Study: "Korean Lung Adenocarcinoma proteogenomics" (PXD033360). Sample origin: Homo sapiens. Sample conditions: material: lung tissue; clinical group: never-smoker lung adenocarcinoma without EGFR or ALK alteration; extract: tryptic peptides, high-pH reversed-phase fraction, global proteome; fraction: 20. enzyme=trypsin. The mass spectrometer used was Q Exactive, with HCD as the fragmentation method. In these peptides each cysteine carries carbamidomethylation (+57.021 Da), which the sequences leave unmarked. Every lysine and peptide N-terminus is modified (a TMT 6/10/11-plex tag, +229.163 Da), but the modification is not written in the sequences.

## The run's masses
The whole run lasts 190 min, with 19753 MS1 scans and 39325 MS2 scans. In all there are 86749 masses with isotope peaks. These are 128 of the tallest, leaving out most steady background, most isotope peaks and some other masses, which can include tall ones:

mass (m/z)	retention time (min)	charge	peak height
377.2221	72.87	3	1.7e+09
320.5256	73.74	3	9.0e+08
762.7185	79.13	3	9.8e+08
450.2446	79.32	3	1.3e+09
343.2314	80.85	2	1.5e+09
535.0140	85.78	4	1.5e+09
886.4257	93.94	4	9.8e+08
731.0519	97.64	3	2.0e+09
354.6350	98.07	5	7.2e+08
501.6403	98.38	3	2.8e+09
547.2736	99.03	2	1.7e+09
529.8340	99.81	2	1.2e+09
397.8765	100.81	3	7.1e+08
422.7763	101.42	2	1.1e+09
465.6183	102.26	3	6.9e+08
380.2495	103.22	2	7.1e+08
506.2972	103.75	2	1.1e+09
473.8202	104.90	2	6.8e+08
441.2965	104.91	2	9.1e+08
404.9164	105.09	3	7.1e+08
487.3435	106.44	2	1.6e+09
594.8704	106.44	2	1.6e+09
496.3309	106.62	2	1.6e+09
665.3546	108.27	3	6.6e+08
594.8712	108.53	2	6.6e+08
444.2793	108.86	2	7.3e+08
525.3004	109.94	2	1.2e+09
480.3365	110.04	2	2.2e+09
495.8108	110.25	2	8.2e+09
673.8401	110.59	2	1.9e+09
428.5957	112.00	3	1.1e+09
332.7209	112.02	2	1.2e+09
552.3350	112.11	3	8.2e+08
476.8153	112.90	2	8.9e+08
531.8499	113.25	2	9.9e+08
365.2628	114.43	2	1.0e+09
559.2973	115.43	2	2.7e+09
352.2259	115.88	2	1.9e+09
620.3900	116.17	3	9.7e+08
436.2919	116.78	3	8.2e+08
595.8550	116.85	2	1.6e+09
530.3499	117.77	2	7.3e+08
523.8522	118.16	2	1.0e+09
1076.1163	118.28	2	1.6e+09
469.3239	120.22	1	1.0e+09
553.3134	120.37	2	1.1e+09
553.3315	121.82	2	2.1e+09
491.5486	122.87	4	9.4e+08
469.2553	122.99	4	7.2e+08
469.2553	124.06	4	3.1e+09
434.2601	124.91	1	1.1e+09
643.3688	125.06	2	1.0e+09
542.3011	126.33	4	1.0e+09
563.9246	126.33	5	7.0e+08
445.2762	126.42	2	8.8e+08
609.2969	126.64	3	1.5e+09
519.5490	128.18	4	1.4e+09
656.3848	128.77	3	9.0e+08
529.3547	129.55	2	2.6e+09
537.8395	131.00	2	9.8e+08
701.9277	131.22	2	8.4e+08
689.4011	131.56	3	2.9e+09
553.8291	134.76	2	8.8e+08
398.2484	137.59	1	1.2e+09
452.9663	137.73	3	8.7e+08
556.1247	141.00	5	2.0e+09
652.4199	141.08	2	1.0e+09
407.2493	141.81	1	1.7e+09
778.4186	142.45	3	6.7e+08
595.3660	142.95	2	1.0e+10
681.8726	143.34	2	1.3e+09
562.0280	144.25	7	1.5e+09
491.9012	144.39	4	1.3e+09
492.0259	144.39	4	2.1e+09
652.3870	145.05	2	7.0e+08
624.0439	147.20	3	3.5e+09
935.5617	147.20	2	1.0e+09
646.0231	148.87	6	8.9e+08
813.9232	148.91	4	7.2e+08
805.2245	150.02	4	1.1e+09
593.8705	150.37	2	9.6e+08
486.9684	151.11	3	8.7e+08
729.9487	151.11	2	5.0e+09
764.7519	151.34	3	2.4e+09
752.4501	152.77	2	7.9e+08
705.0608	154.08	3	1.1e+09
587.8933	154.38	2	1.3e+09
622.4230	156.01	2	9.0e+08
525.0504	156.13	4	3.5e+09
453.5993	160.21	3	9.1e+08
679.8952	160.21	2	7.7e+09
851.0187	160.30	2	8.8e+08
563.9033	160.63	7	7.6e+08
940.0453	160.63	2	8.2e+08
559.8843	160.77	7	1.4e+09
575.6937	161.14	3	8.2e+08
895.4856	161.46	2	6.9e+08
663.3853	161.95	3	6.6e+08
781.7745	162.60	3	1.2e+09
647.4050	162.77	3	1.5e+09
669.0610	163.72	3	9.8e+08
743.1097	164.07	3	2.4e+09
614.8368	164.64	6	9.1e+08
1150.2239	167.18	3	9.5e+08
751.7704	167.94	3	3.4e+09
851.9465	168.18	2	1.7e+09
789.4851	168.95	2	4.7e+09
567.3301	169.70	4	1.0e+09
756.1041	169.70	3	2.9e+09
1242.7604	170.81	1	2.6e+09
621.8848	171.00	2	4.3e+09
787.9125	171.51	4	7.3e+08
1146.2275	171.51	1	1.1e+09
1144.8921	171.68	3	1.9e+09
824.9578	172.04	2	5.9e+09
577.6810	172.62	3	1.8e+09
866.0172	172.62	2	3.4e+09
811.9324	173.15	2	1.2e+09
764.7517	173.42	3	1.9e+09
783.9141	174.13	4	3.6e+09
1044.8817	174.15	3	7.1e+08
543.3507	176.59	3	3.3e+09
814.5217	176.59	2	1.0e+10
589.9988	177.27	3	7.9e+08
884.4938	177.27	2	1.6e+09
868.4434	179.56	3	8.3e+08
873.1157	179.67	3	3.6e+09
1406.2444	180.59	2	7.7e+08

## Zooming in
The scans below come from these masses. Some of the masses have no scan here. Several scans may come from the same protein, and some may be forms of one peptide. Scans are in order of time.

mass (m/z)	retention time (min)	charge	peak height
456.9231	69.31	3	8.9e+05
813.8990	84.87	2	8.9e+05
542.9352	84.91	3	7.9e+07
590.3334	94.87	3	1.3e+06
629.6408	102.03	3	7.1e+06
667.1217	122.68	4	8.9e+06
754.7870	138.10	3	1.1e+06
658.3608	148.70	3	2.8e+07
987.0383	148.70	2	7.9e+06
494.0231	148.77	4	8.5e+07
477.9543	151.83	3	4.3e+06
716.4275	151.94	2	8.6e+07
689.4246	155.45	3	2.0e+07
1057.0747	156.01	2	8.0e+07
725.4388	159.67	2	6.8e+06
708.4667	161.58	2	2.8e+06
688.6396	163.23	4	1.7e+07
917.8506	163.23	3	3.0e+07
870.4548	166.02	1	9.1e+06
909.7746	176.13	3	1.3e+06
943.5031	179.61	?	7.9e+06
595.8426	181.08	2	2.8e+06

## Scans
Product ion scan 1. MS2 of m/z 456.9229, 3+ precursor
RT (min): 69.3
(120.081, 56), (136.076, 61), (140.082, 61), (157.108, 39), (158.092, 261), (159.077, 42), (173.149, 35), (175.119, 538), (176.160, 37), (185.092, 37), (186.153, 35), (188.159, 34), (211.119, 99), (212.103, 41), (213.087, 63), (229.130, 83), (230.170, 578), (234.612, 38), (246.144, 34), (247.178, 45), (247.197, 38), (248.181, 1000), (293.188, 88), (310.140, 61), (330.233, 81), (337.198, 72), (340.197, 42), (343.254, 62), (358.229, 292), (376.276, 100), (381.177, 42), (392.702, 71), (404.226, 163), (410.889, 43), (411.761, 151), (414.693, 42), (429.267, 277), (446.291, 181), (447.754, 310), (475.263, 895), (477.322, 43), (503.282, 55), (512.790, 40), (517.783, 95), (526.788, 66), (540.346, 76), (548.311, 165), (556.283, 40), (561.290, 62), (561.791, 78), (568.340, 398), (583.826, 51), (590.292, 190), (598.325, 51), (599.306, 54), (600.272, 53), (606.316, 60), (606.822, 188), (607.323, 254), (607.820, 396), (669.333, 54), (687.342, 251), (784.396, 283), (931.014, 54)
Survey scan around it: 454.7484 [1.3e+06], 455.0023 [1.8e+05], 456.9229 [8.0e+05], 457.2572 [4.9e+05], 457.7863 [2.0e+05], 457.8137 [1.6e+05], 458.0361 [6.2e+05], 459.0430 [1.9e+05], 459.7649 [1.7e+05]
Suggested sequence: QARPPDASAAR
Confidence: 0.99
Explained peaks: 157.11 is y1-H2O; 158.09 is y1-NH3; 159.08 is AS internal; 175.12 is y1; 185.09 is PD-CO internal; 213.09 is PD internal; 229.13 is y2-NH3; 230.17 is cleaved tag; 293.19 is b3^2; 310.14 is PPD internal; 330.23 is a1; 358.23 is b1; 381.18 is PPDA internal; 392.70 is y8^2; 404.23 is y4; 429.27 is b2; 447.75 is b6^2; 475.26 is y5; 517.78 is b8-H2O^2; 526.79 is b8^2; 568.34 is b3-NH3; 590.29 is y6; 669.33 is y7-H2O; 687.34 is y7; 784.40 is y8

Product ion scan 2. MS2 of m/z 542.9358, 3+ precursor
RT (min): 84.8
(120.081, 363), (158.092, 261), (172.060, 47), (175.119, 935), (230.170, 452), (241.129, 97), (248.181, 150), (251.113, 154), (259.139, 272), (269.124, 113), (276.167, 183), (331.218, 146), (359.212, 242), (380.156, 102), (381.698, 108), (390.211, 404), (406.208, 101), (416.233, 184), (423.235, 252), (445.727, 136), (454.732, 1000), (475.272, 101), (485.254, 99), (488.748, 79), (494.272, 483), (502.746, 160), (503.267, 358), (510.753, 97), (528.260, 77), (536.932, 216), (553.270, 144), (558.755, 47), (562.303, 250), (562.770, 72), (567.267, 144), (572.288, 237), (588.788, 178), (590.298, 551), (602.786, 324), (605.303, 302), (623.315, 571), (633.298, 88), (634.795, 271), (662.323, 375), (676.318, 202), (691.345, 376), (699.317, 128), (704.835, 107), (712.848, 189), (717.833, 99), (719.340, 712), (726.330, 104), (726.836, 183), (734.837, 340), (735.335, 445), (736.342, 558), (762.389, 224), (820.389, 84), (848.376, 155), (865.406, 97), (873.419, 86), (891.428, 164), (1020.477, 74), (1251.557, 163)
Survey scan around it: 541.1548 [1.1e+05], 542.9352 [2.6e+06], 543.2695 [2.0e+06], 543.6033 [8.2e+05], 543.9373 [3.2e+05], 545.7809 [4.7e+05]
Suggested sequence: EGSSEEREAFTR
Confidence: 0.99
Explained peaks: 120.08 is imm. F; 158.09 is y1-NH3; 175.12 is y1; 230.17 is cleaved tag; 259.14 is y2-NH3; 276.17 is y2; 331.22 is a1; 359.21 is b1; 381.70 is y6-NH3^2; 390.21 is y6^2; 406.21 is y3-NH3; 416.23 is b2; 423.24 is y3; 445.73 is y7-H2O^2; 454.73 is y7^2; 475.27 is a3; 485.25 is b3-H2O; 494.27 is y4; 502.75 is b7^2; 503.27 is b3; 536.93 is prec-H2O^3; 558.76 is b8-NH3^2; 562.30 is a4; 562.77 is y9^2; 567.27 is b8^2; 572.29 is b4-H2O; 590.30 is b4; 602.79 is b9^2; 605.30 is y5-H2O; 623.32 is y5; 634.80 is y11^2; 676.32 is b10^2; 691.35 is a5; 717.83 is b11-H2O^2; 719.34 is b5; 762.39 is y6-NH3; 820.39 is a6; 848.38 is b6; 891.43 is y7-NH3; 1020.48 is y8-NH3; 1251.56 is y11-NH3

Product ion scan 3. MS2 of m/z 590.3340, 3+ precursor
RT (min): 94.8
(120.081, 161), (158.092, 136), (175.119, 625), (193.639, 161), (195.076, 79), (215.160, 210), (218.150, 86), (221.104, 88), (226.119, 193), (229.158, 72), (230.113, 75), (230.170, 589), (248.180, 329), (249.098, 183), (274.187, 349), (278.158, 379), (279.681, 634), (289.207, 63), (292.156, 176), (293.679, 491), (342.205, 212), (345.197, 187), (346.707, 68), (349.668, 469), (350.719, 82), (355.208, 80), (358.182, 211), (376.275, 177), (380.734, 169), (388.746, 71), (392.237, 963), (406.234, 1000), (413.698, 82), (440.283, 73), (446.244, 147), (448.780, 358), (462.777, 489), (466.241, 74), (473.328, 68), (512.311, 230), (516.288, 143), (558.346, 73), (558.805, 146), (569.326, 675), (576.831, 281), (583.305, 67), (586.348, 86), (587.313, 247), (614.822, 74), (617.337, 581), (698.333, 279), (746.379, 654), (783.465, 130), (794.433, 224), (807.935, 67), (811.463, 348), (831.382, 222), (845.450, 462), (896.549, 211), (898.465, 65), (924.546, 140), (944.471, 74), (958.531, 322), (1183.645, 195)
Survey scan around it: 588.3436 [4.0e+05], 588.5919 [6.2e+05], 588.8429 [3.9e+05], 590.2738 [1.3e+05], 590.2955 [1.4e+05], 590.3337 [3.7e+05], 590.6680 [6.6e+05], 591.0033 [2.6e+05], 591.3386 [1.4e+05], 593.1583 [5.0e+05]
Suggested sequence: RAEPQLVETQNVR
Confidence: 0.99
Explained peaks: 158.09 is y1-NH3; 175.12 is y1; 193.64 is b1^2; 226.12 is PQ internal; 229.16 is b2^2; 230.11 is TQ internal; 230.17 is cleaved tag; 274.19 is y2; 293.68 is b3^2; 342.21 is b4^2; 406.23 is b5^2; 440.28 is b2-NH3; 462.78 is b6^2; 512.31 is b7^2; 516.29 is y4; 569.33 is b3-NH3; 576.83 is b8^2; 586.35 is b3; 617.34 is y5; 746.38 is y6; 783.47 is a5; 794.43 is b5-NH3; 811.46 is b5; 845.45 is y7; 896.55 is a6; 924.55 is b6; 958.53 is y8; 1183.65 is y10

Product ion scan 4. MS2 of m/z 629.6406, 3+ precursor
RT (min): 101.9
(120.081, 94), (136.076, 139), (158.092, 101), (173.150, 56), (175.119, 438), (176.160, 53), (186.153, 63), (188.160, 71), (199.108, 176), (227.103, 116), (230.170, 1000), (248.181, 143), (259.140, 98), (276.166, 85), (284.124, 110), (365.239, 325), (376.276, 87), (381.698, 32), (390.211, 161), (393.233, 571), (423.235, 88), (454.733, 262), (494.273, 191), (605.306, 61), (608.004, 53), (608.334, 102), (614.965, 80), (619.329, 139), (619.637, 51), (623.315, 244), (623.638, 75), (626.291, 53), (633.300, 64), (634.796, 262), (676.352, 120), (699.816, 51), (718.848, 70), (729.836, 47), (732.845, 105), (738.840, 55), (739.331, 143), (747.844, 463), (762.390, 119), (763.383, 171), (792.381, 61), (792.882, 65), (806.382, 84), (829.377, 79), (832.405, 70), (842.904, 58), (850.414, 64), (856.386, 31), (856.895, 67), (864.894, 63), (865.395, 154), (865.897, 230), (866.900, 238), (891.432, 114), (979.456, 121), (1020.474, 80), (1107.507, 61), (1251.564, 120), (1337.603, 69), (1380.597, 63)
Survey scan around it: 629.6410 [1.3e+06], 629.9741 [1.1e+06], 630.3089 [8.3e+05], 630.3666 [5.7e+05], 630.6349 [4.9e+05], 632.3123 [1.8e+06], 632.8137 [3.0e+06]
Against scan 2, this peptide measures about 260.11 Da heavier. Shared peaks include that scan's y1, y2, y3, y4, y5, y6^2, y7^2 and y11^2. Moved by the same mass: that scan's b1 to 619.33 (b3 here), b2 to 676.35 (b4 here), b3 to 763.38 (b5 here), b4 to 850.41 (b6 here), b5 to 979.46 (b7 here).
Suggested sequence: YPEGSSEEREAFTR
Confidence: 0.99
Explained peaks: 120.08 is imm. F; 136.08 is imm. Y; 158.09 is y1-NH3; 175.12 is y1; 199.11 is PE-CO internal; 227.10 is PE internal; 230.17 is cleaved tag; 259.14 is y2-NH3; 276.17 is y2; 284.12 is PEG internal; 365.24 is a1; 381.70 is y6-NH3^2; 390.21 is y6^2; 393.23 is b1; 423.24 is y3; 454.73 is y7^2; 494.27 is y4; 605.31 is y5-H2O; 619.33 is b3; 623.32 is y5; 623.64 is prec-H2O^3; 634.80 is y11^2; 676.35 is b4; 732.85 is b11^2; 738.84 is y13-H2O^2; 739.33 is y13-NH3^2; 747.84 is y13^2; 762.39 is y6-NH3; 763.38 is b5; 806.38 is b12^2; 832.41 is b6-H2O; 850.41 is b6; 856.90 is b13^2; 891.43 is y7-NH3; 979.46 is b7; 1020.47 is y8-NH3; 1107.51 is y9-NH3; 1251.56 is y11-NH3; 1380.60 is y12-NH3

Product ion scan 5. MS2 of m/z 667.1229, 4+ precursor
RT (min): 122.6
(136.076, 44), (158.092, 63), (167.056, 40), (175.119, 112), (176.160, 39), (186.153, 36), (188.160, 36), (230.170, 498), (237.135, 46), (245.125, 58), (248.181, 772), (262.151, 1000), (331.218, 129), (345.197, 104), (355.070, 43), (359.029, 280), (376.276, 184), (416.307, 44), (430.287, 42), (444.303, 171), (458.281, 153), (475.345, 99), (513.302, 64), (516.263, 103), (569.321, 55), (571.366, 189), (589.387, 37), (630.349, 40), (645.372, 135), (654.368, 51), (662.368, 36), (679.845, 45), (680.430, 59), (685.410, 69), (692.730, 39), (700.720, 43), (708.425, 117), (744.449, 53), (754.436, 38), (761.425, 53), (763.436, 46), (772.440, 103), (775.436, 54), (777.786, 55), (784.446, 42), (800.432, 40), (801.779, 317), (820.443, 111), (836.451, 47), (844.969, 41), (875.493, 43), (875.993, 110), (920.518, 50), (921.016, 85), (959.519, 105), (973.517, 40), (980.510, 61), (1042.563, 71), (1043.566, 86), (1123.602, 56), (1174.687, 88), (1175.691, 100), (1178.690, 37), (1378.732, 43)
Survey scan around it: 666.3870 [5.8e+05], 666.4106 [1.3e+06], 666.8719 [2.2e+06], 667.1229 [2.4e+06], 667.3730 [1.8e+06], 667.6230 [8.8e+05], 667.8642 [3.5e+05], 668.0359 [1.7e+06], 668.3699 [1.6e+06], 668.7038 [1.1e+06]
Suggested sequence: TLPSGSPRPGQLERPTSLALDSR via the M+1 peak
Confidence: 0.99
Explained peaks: 158.09 is y1-NH3; 175.12 is y1; 230.17 is cleaved tag; 245.13 is y2-NH3; 262.15 is y2; 331.22 is b1; 416.31 is a2; 444.30 is b2; 513.30 is b8^2; 569.32 is b14^3; 654.37 is b11^2; 662.37 is prec-H2O^4; 685.41 is b5; 744.45 is a6; 754.44 is b6-H2O; 763.44 is b20^3; 772.44 is b6; 775.44 is b13^2; 801.78 is b21^3; 820.44 is y15^2; 844.97 is b14-NH3^2; 959.52 is y9

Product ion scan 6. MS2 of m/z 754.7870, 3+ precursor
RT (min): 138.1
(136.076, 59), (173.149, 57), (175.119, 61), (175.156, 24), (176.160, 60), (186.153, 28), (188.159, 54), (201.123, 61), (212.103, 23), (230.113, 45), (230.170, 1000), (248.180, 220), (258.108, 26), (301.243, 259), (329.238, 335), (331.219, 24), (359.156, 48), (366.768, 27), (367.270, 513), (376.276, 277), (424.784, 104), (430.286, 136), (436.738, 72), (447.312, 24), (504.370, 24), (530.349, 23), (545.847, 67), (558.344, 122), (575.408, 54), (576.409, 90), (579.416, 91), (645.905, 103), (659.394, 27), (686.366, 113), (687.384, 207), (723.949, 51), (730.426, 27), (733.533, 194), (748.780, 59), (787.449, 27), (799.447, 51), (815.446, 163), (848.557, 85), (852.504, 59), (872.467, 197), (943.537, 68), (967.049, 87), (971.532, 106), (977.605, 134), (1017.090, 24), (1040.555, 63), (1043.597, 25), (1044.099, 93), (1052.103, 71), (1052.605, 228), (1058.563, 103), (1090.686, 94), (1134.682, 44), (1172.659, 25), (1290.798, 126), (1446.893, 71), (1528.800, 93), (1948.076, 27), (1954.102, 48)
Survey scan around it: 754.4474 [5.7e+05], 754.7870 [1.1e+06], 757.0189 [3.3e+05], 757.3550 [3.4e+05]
Suggested sequence: VTQEQGVSLLEDKK via the M+1 peak
Confidence: 0.99
Explained peaks: 201.12 is SL internal; 212.10 is TQ-H2O internal; 230.11 is TQ internal; 230.17 is cleaved tag; 258.11 is QE internal; 301.24 is a1; 329.24 is b1; 359.16 is TQE internal; 367.27 is y2^2; 376.28 is y1; 424.78 is y3^2; 430.29 is b2; 530.35 is a3; 545.85 is y5^2; 558.34 is b3; 645.91 is y7^2; 659.39 is a4; 687.38 is b4; 723.95 is y9^2; 733.53 is y2; 748.78 is prec-NH3^3; 787.45 is a5; 815.45 is b5; 848.56 is y3; 852.50 is y11^2; 872.47 is b6; 943.54 is b13^2; 967.05 is y13^2; 971.53 is b7; 977.61 is y4; 1040.56 is b8-H2O; 1058.56 is b8; 1090.69 is y5; 1290.80 is y7; 1446.89 is y9; 1528.80 is b12

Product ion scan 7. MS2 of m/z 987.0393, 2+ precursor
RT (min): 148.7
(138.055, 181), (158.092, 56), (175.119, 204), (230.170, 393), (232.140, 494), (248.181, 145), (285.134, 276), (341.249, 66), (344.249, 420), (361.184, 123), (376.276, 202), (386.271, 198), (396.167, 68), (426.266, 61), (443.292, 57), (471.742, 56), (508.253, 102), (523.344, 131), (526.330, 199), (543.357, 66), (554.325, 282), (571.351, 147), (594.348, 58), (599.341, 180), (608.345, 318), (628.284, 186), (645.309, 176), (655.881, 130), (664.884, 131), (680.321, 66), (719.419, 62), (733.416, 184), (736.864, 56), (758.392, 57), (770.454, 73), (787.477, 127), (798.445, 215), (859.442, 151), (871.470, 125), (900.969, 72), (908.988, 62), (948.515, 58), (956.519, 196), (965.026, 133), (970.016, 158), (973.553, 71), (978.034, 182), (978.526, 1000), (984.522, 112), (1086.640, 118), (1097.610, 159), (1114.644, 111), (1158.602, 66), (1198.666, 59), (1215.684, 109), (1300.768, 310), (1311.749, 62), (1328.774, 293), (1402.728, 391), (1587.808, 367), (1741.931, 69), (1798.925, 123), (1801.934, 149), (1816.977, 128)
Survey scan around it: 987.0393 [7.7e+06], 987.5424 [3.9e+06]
Suggested sequence: RGQPFWLTLHFEGR
Confidence: 0.99
Explained peaks: 158.09 is y1-NH3; 175.12 is y1; 230.17 is cleaved tag; 232.14 is y2; 285.13 is HF internal; 361.18 is y3; 386.27 is b1; 426.27 is b2-NH3; 443.29 is b2; 508.25 is y4; 543.36 is a3; 554.33 is b3-NH3; 571.35 is b3; 599.34 is b8-H2O^2; 608.35 is b8^2; 628.28 is y5-NH3; 645.31 is y5; 655.88 is b9-H2O^2; 664.88 is b9^2; 733.42 is b10^2; 758.39 is y6; 798.45 is b5-NH3; 859.44 is y7; 871.47 is b12^2; 978.03 is prec-H2O^2; 978.53 is prec-NH3^2; 984.52 is b6-NH3; 1086.64 is a7; 1097.61 is b7-NH3; 1114.64 is b7; 1158.60 is y9; 1198.67 is b8-NH3; 1215.68 is b8; 1300.77 is a9; 1311.75 is b9-NH3; 1328.77 is b9; 1402.73 is y11; 1587.81 is y13; 1741.93 is b12

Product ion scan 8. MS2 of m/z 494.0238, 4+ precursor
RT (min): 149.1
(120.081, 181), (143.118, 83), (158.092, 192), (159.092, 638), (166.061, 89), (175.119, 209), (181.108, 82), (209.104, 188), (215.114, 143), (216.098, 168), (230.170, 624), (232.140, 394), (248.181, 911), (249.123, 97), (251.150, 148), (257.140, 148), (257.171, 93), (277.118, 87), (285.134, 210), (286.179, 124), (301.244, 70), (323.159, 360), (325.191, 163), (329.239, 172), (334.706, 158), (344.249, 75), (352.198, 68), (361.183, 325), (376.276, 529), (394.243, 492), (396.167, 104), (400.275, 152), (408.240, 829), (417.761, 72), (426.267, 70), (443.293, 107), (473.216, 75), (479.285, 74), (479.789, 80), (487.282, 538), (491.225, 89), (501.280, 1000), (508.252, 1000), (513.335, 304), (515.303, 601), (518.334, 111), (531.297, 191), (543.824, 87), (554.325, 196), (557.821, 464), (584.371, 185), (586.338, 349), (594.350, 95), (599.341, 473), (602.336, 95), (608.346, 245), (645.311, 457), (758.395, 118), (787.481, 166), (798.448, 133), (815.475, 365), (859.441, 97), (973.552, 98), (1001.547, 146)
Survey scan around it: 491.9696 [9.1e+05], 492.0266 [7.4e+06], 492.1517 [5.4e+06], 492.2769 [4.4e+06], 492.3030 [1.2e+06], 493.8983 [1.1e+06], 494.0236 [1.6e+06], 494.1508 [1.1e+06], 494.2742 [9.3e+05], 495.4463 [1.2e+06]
The same neutral mass as scan 7, in a different charge state and at about the same time. The peaks in common include that scan's b8^2, y1, y2, y3, y4, y5, y6 and y7.
Suggested sequence: RGQPFWLTLHFEGR
Confidence: 0.99
Explained peaks: 120.08 is imm. F; 158.09 is y1-NH3; 159.09 is imm. W; 175.12 is y1; 215.11 is y2-NH3; 230.17 is cleaved tag; 232.14 is y2; 249.12 is FE-CO internal; 251.15 is LH internal; 257.14 is HF-CO internal; 277.12 is FE internal; 285.13 is HF internal; 286.18 is b3^2; 323.16 is y5^2; 334.71 is b4^2; 352.20 is TLH internal; 361.18 is y3; 408.24 is b5^2; 426.27 is b2-NH3; 443.29 is b2; 491.23 is y4-NH3; 501.28 is b6^2; 508.25 is y4; 554.33 is b3-NH3; 557.82 is b7^2; 599.34 is b8-H2O^2; 608.35 is b8^2; 645.31 is y5; 758.40 is y6; 787.48 is a5; 798.45 is b5-NH3; 815.48 is b5; 859.44 is y7; 973.55 is a6; 1001.55 is b6

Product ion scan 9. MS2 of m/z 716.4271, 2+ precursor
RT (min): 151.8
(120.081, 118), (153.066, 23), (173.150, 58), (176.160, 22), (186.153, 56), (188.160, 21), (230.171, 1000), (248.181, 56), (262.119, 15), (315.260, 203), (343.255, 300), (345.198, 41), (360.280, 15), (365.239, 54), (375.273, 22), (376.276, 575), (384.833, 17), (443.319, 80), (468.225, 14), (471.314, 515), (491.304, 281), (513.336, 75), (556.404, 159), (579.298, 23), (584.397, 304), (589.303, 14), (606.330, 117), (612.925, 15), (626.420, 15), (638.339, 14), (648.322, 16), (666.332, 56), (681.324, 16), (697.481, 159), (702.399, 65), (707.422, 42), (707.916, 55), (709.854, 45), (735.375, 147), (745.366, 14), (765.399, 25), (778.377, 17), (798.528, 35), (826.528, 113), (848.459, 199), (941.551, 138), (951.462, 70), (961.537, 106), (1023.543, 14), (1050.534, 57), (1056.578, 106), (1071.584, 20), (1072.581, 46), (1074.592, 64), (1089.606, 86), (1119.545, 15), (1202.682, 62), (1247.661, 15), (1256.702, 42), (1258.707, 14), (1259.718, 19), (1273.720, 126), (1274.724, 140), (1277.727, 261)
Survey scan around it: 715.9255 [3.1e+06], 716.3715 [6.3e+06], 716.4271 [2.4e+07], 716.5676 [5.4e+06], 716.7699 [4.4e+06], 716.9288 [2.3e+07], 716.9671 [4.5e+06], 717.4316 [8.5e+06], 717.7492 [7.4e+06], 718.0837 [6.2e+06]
Suggested sequence: LQLLEDDK
Confidence: 0.99
Explained peaks: 230.17 is cleaved tag; 315.26 is a1; 343.26 is b1; 376.28 is y1; 443.32 is a2; 471.31 is b2; 491.30 is y2; 556.40 is a3; 584.40 is b3; 589.30 is y3-NH3; 606.33 is y3; 697.48 is b4; 707.42 is prec-H2O^2; 707.92 is prec-NH3^2; 735.38 is y4; 798.53 is a5; 826.53 is b5; 848.46 is y5; 941.55 is b6; 961.54 is y6; 1056.58 is b7; 1071.58 is y7-H2O; 1072.58 is y7-NH3; 1089.61 is y7

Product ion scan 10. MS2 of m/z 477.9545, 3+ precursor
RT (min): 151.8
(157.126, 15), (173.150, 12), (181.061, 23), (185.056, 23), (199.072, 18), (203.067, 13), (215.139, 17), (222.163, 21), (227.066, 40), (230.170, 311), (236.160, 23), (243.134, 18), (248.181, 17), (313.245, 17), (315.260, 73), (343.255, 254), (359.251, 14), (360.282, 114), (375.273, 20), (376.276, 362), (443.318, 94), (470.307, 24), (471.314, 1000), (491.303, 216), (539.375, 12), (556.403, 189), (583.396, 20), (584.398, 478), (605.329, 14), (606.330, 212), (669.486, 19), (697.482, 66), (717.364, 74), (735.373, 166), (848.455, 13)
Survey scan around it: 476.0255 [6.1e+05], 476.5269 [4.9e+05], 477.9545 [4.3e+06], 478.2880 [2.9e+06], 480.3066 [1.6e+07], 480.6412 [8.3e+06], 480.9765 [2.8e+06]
Same neutral mass as scan 9, in a different charge state and at about the same time. Shared peaks include that scan's b2, b3, b4, y1, y2, y3, y4 and y5.
Suggested sequence: LQLLEDDK
Confidence: 0.99
Explained peaks: 215.14 is LE-CO internal; 230.17 is cleaved tag; 243.13 is LE internal; 315.26 is a1; 343.26 is b1; 359.25 is y1-NH3; 376.28 is y1; 443.32 is a2; 471.31 is b2; 491.30 is y2; 556.40 is a3; 584.40 is b3; 606.33 is y3; 669.49 is a4; 697.48 is b4; 717.36 is y4-H2O; 735.37 is y4; 848.46 is y5

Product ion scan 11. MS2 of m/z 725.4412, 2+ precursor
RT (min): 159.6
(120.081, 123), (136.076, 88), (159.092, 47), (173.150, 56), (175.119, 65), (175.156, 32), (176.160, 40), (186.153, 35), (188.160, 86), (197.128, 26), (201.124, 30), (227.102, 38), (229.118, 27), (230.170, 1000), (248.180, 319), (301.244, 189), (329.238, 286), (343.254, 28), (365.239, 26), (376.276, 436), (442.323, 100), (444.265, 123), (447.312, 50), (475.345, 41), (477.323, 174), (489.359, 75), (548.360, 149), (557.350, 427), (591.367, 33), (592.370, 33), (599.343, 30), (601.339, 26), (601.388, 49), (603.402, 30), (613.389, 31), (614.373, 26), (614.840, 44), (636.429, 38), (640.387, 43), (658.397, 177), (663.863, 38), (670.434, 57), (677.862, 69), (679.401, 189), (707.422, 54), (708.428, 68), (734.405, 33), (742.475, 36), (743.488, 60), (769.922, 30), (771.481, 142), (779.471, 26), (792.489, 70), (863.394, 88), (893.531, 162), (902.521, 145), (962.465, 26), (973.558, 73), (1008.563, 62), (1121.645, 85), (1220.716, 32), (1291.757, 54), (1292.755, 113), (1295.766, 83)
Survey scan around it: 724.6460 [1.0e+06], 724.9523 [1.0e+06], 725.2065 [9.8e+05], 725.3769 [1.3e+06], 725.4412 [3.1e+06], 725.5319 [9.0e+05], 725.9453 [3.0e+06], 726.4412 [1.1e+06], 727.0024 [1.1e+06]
Suggested sequence: VLDTIMATK
Confidence: 0.99
Explained peaks: 201.12 is LD-CO internal; 229.12 is LD internal; 230.17 is cleaved tag; 301.24 is a1; 329.24 is b1; 376.28 is y1; 442.32 is b2; 477.32 is y2; 548.36 is y3; 557.35 is b3; 640.39 is b4-H2O; 658.40 is b4; 679.40 is y4; 743.49 is a5; 771.48 is b5; 792.49 is y5; 893.53 is y6; 902.52 is b6; 973.56 is b7; 1008.56 is y7; 1121.65 is y8

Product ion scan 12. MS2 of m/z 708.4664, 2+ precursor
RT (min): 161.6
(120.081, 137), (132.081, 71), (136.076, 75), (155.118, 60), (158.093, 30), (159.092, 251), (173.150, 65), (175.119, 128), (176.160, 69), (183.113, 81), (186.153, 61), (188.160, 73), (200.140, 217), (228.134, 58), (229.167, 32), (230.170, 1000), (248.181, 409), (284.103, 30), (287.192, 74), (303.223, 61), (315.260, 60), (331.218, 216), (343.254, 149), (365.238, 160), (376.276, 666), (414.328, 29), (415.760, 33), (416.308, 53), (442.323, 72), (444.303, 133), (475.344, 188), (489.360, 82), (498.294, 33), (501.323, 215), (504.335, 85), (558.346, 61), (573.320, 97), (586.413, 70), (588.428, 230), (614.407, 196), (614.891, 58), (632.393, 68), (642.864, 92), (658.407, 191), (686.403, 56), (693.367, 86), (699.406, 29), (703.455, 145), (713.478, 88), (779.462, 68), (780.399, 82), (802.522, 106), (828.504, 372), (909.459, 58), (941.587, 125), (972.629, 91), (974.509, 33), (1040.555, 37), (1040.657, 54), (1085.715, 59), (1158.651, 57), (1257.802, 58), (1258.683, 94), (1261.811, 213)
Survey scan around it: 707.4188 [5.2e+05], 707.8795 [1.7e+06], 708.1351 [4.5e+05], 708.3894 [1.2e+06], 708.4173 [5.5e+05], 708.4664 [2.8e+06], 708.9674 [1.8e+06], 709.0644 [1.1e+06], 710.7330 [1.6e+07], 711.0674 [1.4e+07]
Suggested sequence: TLGLVDIVK
Confidence: 0.99
Explained peaks: 230.17 is cleaved tag; 303.22 is a1; 331.22 is b1; 376.28 is y1; 416.31 is a2; 444.30 is b2; 475.34 is y2; 501.32 is b3; 586.41 is a4; 588.43 is y3; 614.41 is b4; 703.46 is y4; 713.48 is b5; 802.52 is y5; 828.50 is b6; 941.59 is b7; 972.63 is y7; 1040.66 is b8; 1085.72 is y8

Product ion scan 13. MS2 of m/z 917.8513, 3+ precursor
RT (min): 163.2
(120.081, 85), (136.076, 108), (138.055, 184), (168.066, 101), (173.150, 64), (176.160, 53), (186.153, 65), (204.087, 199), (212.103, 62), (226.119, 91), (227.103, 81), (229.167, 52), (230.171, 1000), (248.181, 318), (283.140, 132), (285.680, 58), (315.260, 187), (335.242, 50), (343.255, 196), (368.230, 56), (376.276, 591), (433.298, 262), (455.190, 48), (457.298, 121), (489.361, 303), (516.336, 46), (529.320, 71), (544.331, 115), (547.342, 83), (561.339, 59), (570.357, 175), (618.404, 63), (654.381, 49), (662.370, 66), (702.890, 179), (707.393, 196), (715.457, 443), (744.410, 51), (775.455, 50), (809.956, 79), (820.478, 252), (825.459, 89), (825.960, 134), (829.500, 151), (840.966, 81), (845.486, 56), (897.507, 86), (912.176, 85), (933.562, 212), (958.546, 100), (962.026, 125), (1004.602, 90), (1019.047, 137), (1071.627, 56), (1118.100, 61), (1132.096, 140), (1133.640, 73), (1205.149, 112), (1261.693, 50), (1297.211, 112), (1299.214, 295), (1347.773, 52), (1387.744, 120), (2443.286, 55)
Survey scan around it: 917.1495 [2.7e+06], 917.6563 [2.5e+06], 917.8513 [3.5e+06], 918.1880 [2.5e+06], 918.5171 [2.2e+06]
Suggested sequence: INSYLLAERDLYLENPEIK
Confidence: 0.99
Explained peaks: 136.08 is imm. Y; 212.10 is NP internal; 227.10 is PE internal; 230.17 is cleaved tag; 315.26 is a1; 343.26 is b1; 376.28 is y1; 457.30 is b2; 489.36 is y2; 516.34 is a3; 544.33 is b3; 618.40 is y3; 702.89 is b10^2; 707.39 is b4; 715.46 is y4; 809.96 is y11^2; 820.48 is b5; 829.50 is y5; 840.97 is b12^2; 897.51 is b13^2; 912.18 is prec-NH3^3; 933.56 is b6; 958.55 is y6; 962.03 is b14^2; 1004.60 is b7; 1019.05 is b15^2; 1071.63 is y7; 1132.10 is b17^2; 1133.64 is b8; 1205.15 is y18^2; 1347.77 is y9; 1387.74 is b10-NH3

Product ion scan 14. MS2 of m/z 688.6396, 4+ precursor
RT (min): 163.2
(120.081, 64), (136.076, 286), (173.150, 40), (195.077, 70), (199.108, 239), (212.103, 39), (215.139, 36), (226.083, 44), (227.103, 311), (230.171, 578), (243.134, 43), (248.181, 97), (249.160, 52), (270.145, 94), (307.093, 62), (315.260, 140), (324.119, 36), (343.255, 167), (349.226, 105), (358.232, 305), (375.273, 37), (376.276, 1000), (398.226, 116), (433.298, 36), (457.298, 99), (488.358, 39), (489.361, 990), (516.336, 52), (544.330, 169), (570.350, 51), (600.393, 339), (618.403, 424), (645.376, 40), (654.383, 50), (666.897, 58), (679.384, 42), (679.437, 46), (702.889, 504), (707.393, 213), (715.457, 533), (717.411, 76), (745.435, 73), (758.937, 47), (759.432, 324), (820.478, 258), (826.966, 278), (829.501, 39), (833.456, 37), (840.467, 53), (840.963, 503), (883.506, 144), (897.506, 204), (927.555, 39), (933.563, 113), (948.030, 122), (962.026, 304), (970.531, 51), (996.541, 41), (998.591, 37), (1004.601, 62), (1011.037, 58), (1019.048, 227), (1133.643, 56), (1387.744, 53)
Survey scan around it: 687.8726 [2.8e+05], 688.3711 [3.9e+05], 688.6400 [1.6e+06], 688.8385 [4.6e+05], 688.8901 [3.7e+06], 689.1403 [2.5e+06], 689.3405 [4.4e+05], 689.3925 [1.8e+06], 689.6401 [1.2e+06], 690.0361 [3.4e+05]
The same neutral mass as scan 13, in a different charge state and at about the same time. Recurring here: scan 13's b13^2, b14^2, b15^2, y1, y2, y3, y4 and y5.
Suggested sequence: INSYLLAERDLYLENPEIK
Confidence: 0.99
Explained peaks: 136.08 is imm. Y; 199.11 is PE-CO internal; 212.10 is NP internal; 215.14 is LE-CO internal; 227.10 is PE internal; 230.17 is cleaved tag; 243.13 is LE internal; 315.26 is a1; 343.26 is b1; 349.23 is y4-H2O^2; 358.23 is y4^2; 376.28 is y1; 457.30 is b2; 489.36 is y2; 516.34 is a3; 544.33 is b3; 600.39 is y3-H2O; 618.40 is y3; 645.38 is b9^2; 702.89 is b10^2; 707.39 is b4; 715.46 is y4; 759.43 is b11^2; 820.48 is b5; 829.50 is y5; 840.96 is b12^2; 897.51 is b13^2; 933.56 is b6; 962.03 is b14^2; 1004.60 is b7; 1019.05 is b15^2; 1133.64 is b8; 1387.74 is b10-NH3

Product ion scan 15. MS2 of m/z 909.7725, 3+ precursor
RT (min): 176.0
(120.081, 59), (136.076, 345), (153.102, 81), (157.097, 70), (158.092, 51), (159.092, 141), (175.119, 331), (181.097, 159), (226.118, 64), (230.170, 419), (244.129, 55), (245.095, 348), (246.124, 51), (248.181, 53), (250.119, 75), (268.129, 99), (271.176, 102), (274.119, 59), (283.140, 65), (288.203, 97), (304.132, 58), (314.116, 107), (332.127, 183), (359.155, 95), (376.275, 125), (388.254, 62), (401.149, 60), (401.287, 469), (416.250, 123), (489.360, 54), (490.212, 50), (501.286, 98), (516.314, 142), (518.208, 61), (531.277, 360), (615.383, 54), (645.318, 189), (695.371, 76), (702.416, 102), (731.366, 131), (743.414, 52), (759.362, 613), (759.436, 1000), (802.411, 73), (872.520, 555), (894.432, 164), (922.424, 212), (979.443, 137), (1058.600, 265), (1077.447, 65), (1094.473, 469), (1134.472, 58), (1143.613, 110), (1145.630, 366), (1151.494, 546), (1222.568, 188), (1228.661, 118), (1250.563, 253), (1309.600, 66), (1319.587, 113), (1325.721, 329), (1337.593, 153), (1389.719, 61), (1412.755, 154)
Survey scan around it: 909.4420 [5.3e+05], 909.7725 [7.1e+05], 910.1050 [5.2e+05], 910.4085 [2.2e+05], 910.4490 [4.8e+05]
Suggested sequence: WDNNYGDGVSPM[Oxidation]SWIGSVDILR via the M+1 peak
Confidence: 0.75
Close rivals: WDNNYGDGVSP[Oxidation]MSWIGSVDILR via the M+1 peak (0.25)
Explained peaks for the leading candidate: 136.08 is imm. Y; 157.10 is GV internal; 158.09 is y1-NH3; 159.09 is imm. W; 175.12 is y1; 226.12 is GVS-H2O internal; 230.17 is cleaved tag; 244.13 is GVS internal; 245.10 is PM[Oxidation] internal; 246.12 is SW-CO internal; 271.18 is y2-NH3; 274.12 is SW internal; 288.20 is y2; 314.12 is SPM[Oxidation]-H2O internal; 332.13 is SPM[Oxidation] internal; 359.16 is DGVS internal; 388.25 is a1; 401.29 is y3; 416.25 is b1; 516.31 is y4; 518.21 is PM[Oxidation]SW internal; 531.28 is b2; 615.38 is y5; 645.32 is b3; 702.42 is y6; 731.37 is a4; 759.36 is b4; 759.44 is y7; 872.52 is y8; 894.43 is y17-NH3^2; 922.42 is b5; 979.44 is b6; 1058.60 is y9; 1077.45 is b7-NH3; 1094.47 is b7; 1134.47 is b8-NH3; 1145.63 is y10; 1151.49 is b8; 1222.57 is a9; 1228.66 is y11-CH4SO; 1250.56 is b9; 1309.60 is a10; 1319.59 is b10-H2O; 1325.72 is y12-CH4SO; 1337.59 is b10; 1389.72 is y12; 1412.76 is y13-CH4SO

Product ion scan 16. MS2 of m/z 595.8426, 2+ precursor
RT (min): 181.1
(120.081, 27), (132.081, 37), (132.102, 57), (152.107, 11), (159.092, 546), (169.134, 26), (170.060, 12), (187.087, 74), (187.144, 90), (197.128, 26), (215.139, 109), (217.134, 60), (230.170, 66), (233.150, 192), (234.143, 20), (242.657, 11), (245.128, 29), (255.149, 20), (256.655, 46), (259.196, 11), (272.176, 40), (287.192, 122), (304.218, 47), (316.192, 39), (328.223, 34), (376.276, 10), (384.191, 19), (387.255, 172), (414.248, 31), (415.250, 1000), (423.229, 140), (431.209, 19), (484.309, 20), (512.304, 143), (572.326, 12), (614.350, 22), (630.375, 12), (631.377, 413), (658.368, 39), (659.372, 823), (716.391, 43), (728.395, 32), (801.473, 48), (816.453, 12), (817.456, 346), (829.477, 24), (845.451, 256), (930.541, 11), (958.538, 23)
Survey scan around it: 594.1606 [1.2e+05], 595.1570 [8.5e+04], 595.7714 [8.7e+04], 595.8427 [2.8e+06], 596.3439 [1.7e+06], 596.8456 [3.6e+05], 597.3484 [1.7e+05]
Suggested sequence: GQPFWLTL
Confidence: 0.99
Explained peaks: 120.08 is imm. F; 132.10 is y1; 159.09 is imm. W; 215.14 is y2-H2O; 217.13 is PF-CO internal; 230.17 is cleaved tag; 233.15 is y2; 245.13 is PF internal; 259.20 is a1; 287.19 is b1; 328.22 is y3-H2O; 387.26 is a2; 415.25 is b2; 431.21 is PFW internal; 484.31 is a3; 512.30 is b3; 631.38 is a4; 659.37 is b4; 817.46 is a5; 845.45 is b5; 930.54 is a6; 958.54 is b6

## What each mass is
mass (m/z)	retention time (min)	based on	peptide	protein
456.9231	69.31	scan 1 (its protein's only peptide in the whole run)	QARPPDASAAR	WIZ (rests on one peptide)
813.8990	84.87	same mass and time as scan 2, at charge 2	EGSSEEREAFTR	TGM2
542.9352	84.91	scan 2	EGSSEEREAFTR	TGM2
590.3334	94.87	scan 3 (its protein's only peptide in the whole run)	RAEPQLVETQNVR	CCDC88B (rests on one peptide)
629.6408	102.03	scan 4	YPEGSSEEREAFTR	TGM2
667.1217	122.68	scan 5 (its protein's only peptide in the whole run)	TLPSGSPRPGQLERPTSLALDSR via the M+1 peak	MYO9B (rests on one peptide)
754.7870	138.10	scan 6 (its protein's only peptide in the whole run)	VTQEQGVSLLEDKK via the M+1 peak	MYO9B (rests on one peptide)
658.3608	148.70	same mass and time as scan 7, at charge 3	RGQPFWLTLHFEGR	TGM2
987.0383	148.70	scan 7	RGQPFWLTLHFEGR	TGM2
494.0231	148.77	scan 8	RGQPFWLTLHFEGR	TGM2
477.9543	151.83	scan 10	LQLLEDDK	PARP1
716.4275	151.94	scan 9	LQLLEDDK	PARP1
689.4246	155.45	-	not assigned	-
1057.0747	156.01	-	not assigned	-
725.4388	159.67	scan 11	VLDTIMATK	PARP14
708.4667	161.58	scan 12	TLGLVDIVK	PARP1
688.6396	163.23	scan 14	INSYLLAERDLYLENPEIK	TGM2
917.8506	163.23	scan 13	INSYLLAERDLYLENPEIK	TGM2
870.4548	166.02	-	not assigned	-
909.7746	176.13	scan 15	WDNNYGDGVSPM[Oxidation]SWIGSVDILR via the M+1 peak (site uncertain)	TGM2
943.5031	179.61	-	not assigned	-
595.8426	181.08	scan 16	GQPFWLTL	TGM2

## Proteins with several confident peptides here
- Scans 2, 4, 7, 8, 13, 14, 15 and 16: 6 peptides of Protein-glutamine gamma-glutamyltransferase 2 (TGM2, P21980). These scans cover residues 35-48, 241-262, 445-458 and 572-590 of its 687 residues.
- Scans 5 and 6: 2 peptides of Unconventional myosin-IXb (MYO9B, Q13459). These scans cover residues 1182-1195 and 1237-1259 of its 2157 residues.
- Scans 9, 10 and 12: 2 peptides of Poly [ADP-ribose] polymerase 1 (PARP1, P09874). These scans cover residues 556-564 and 572-579 of its 1014 residues.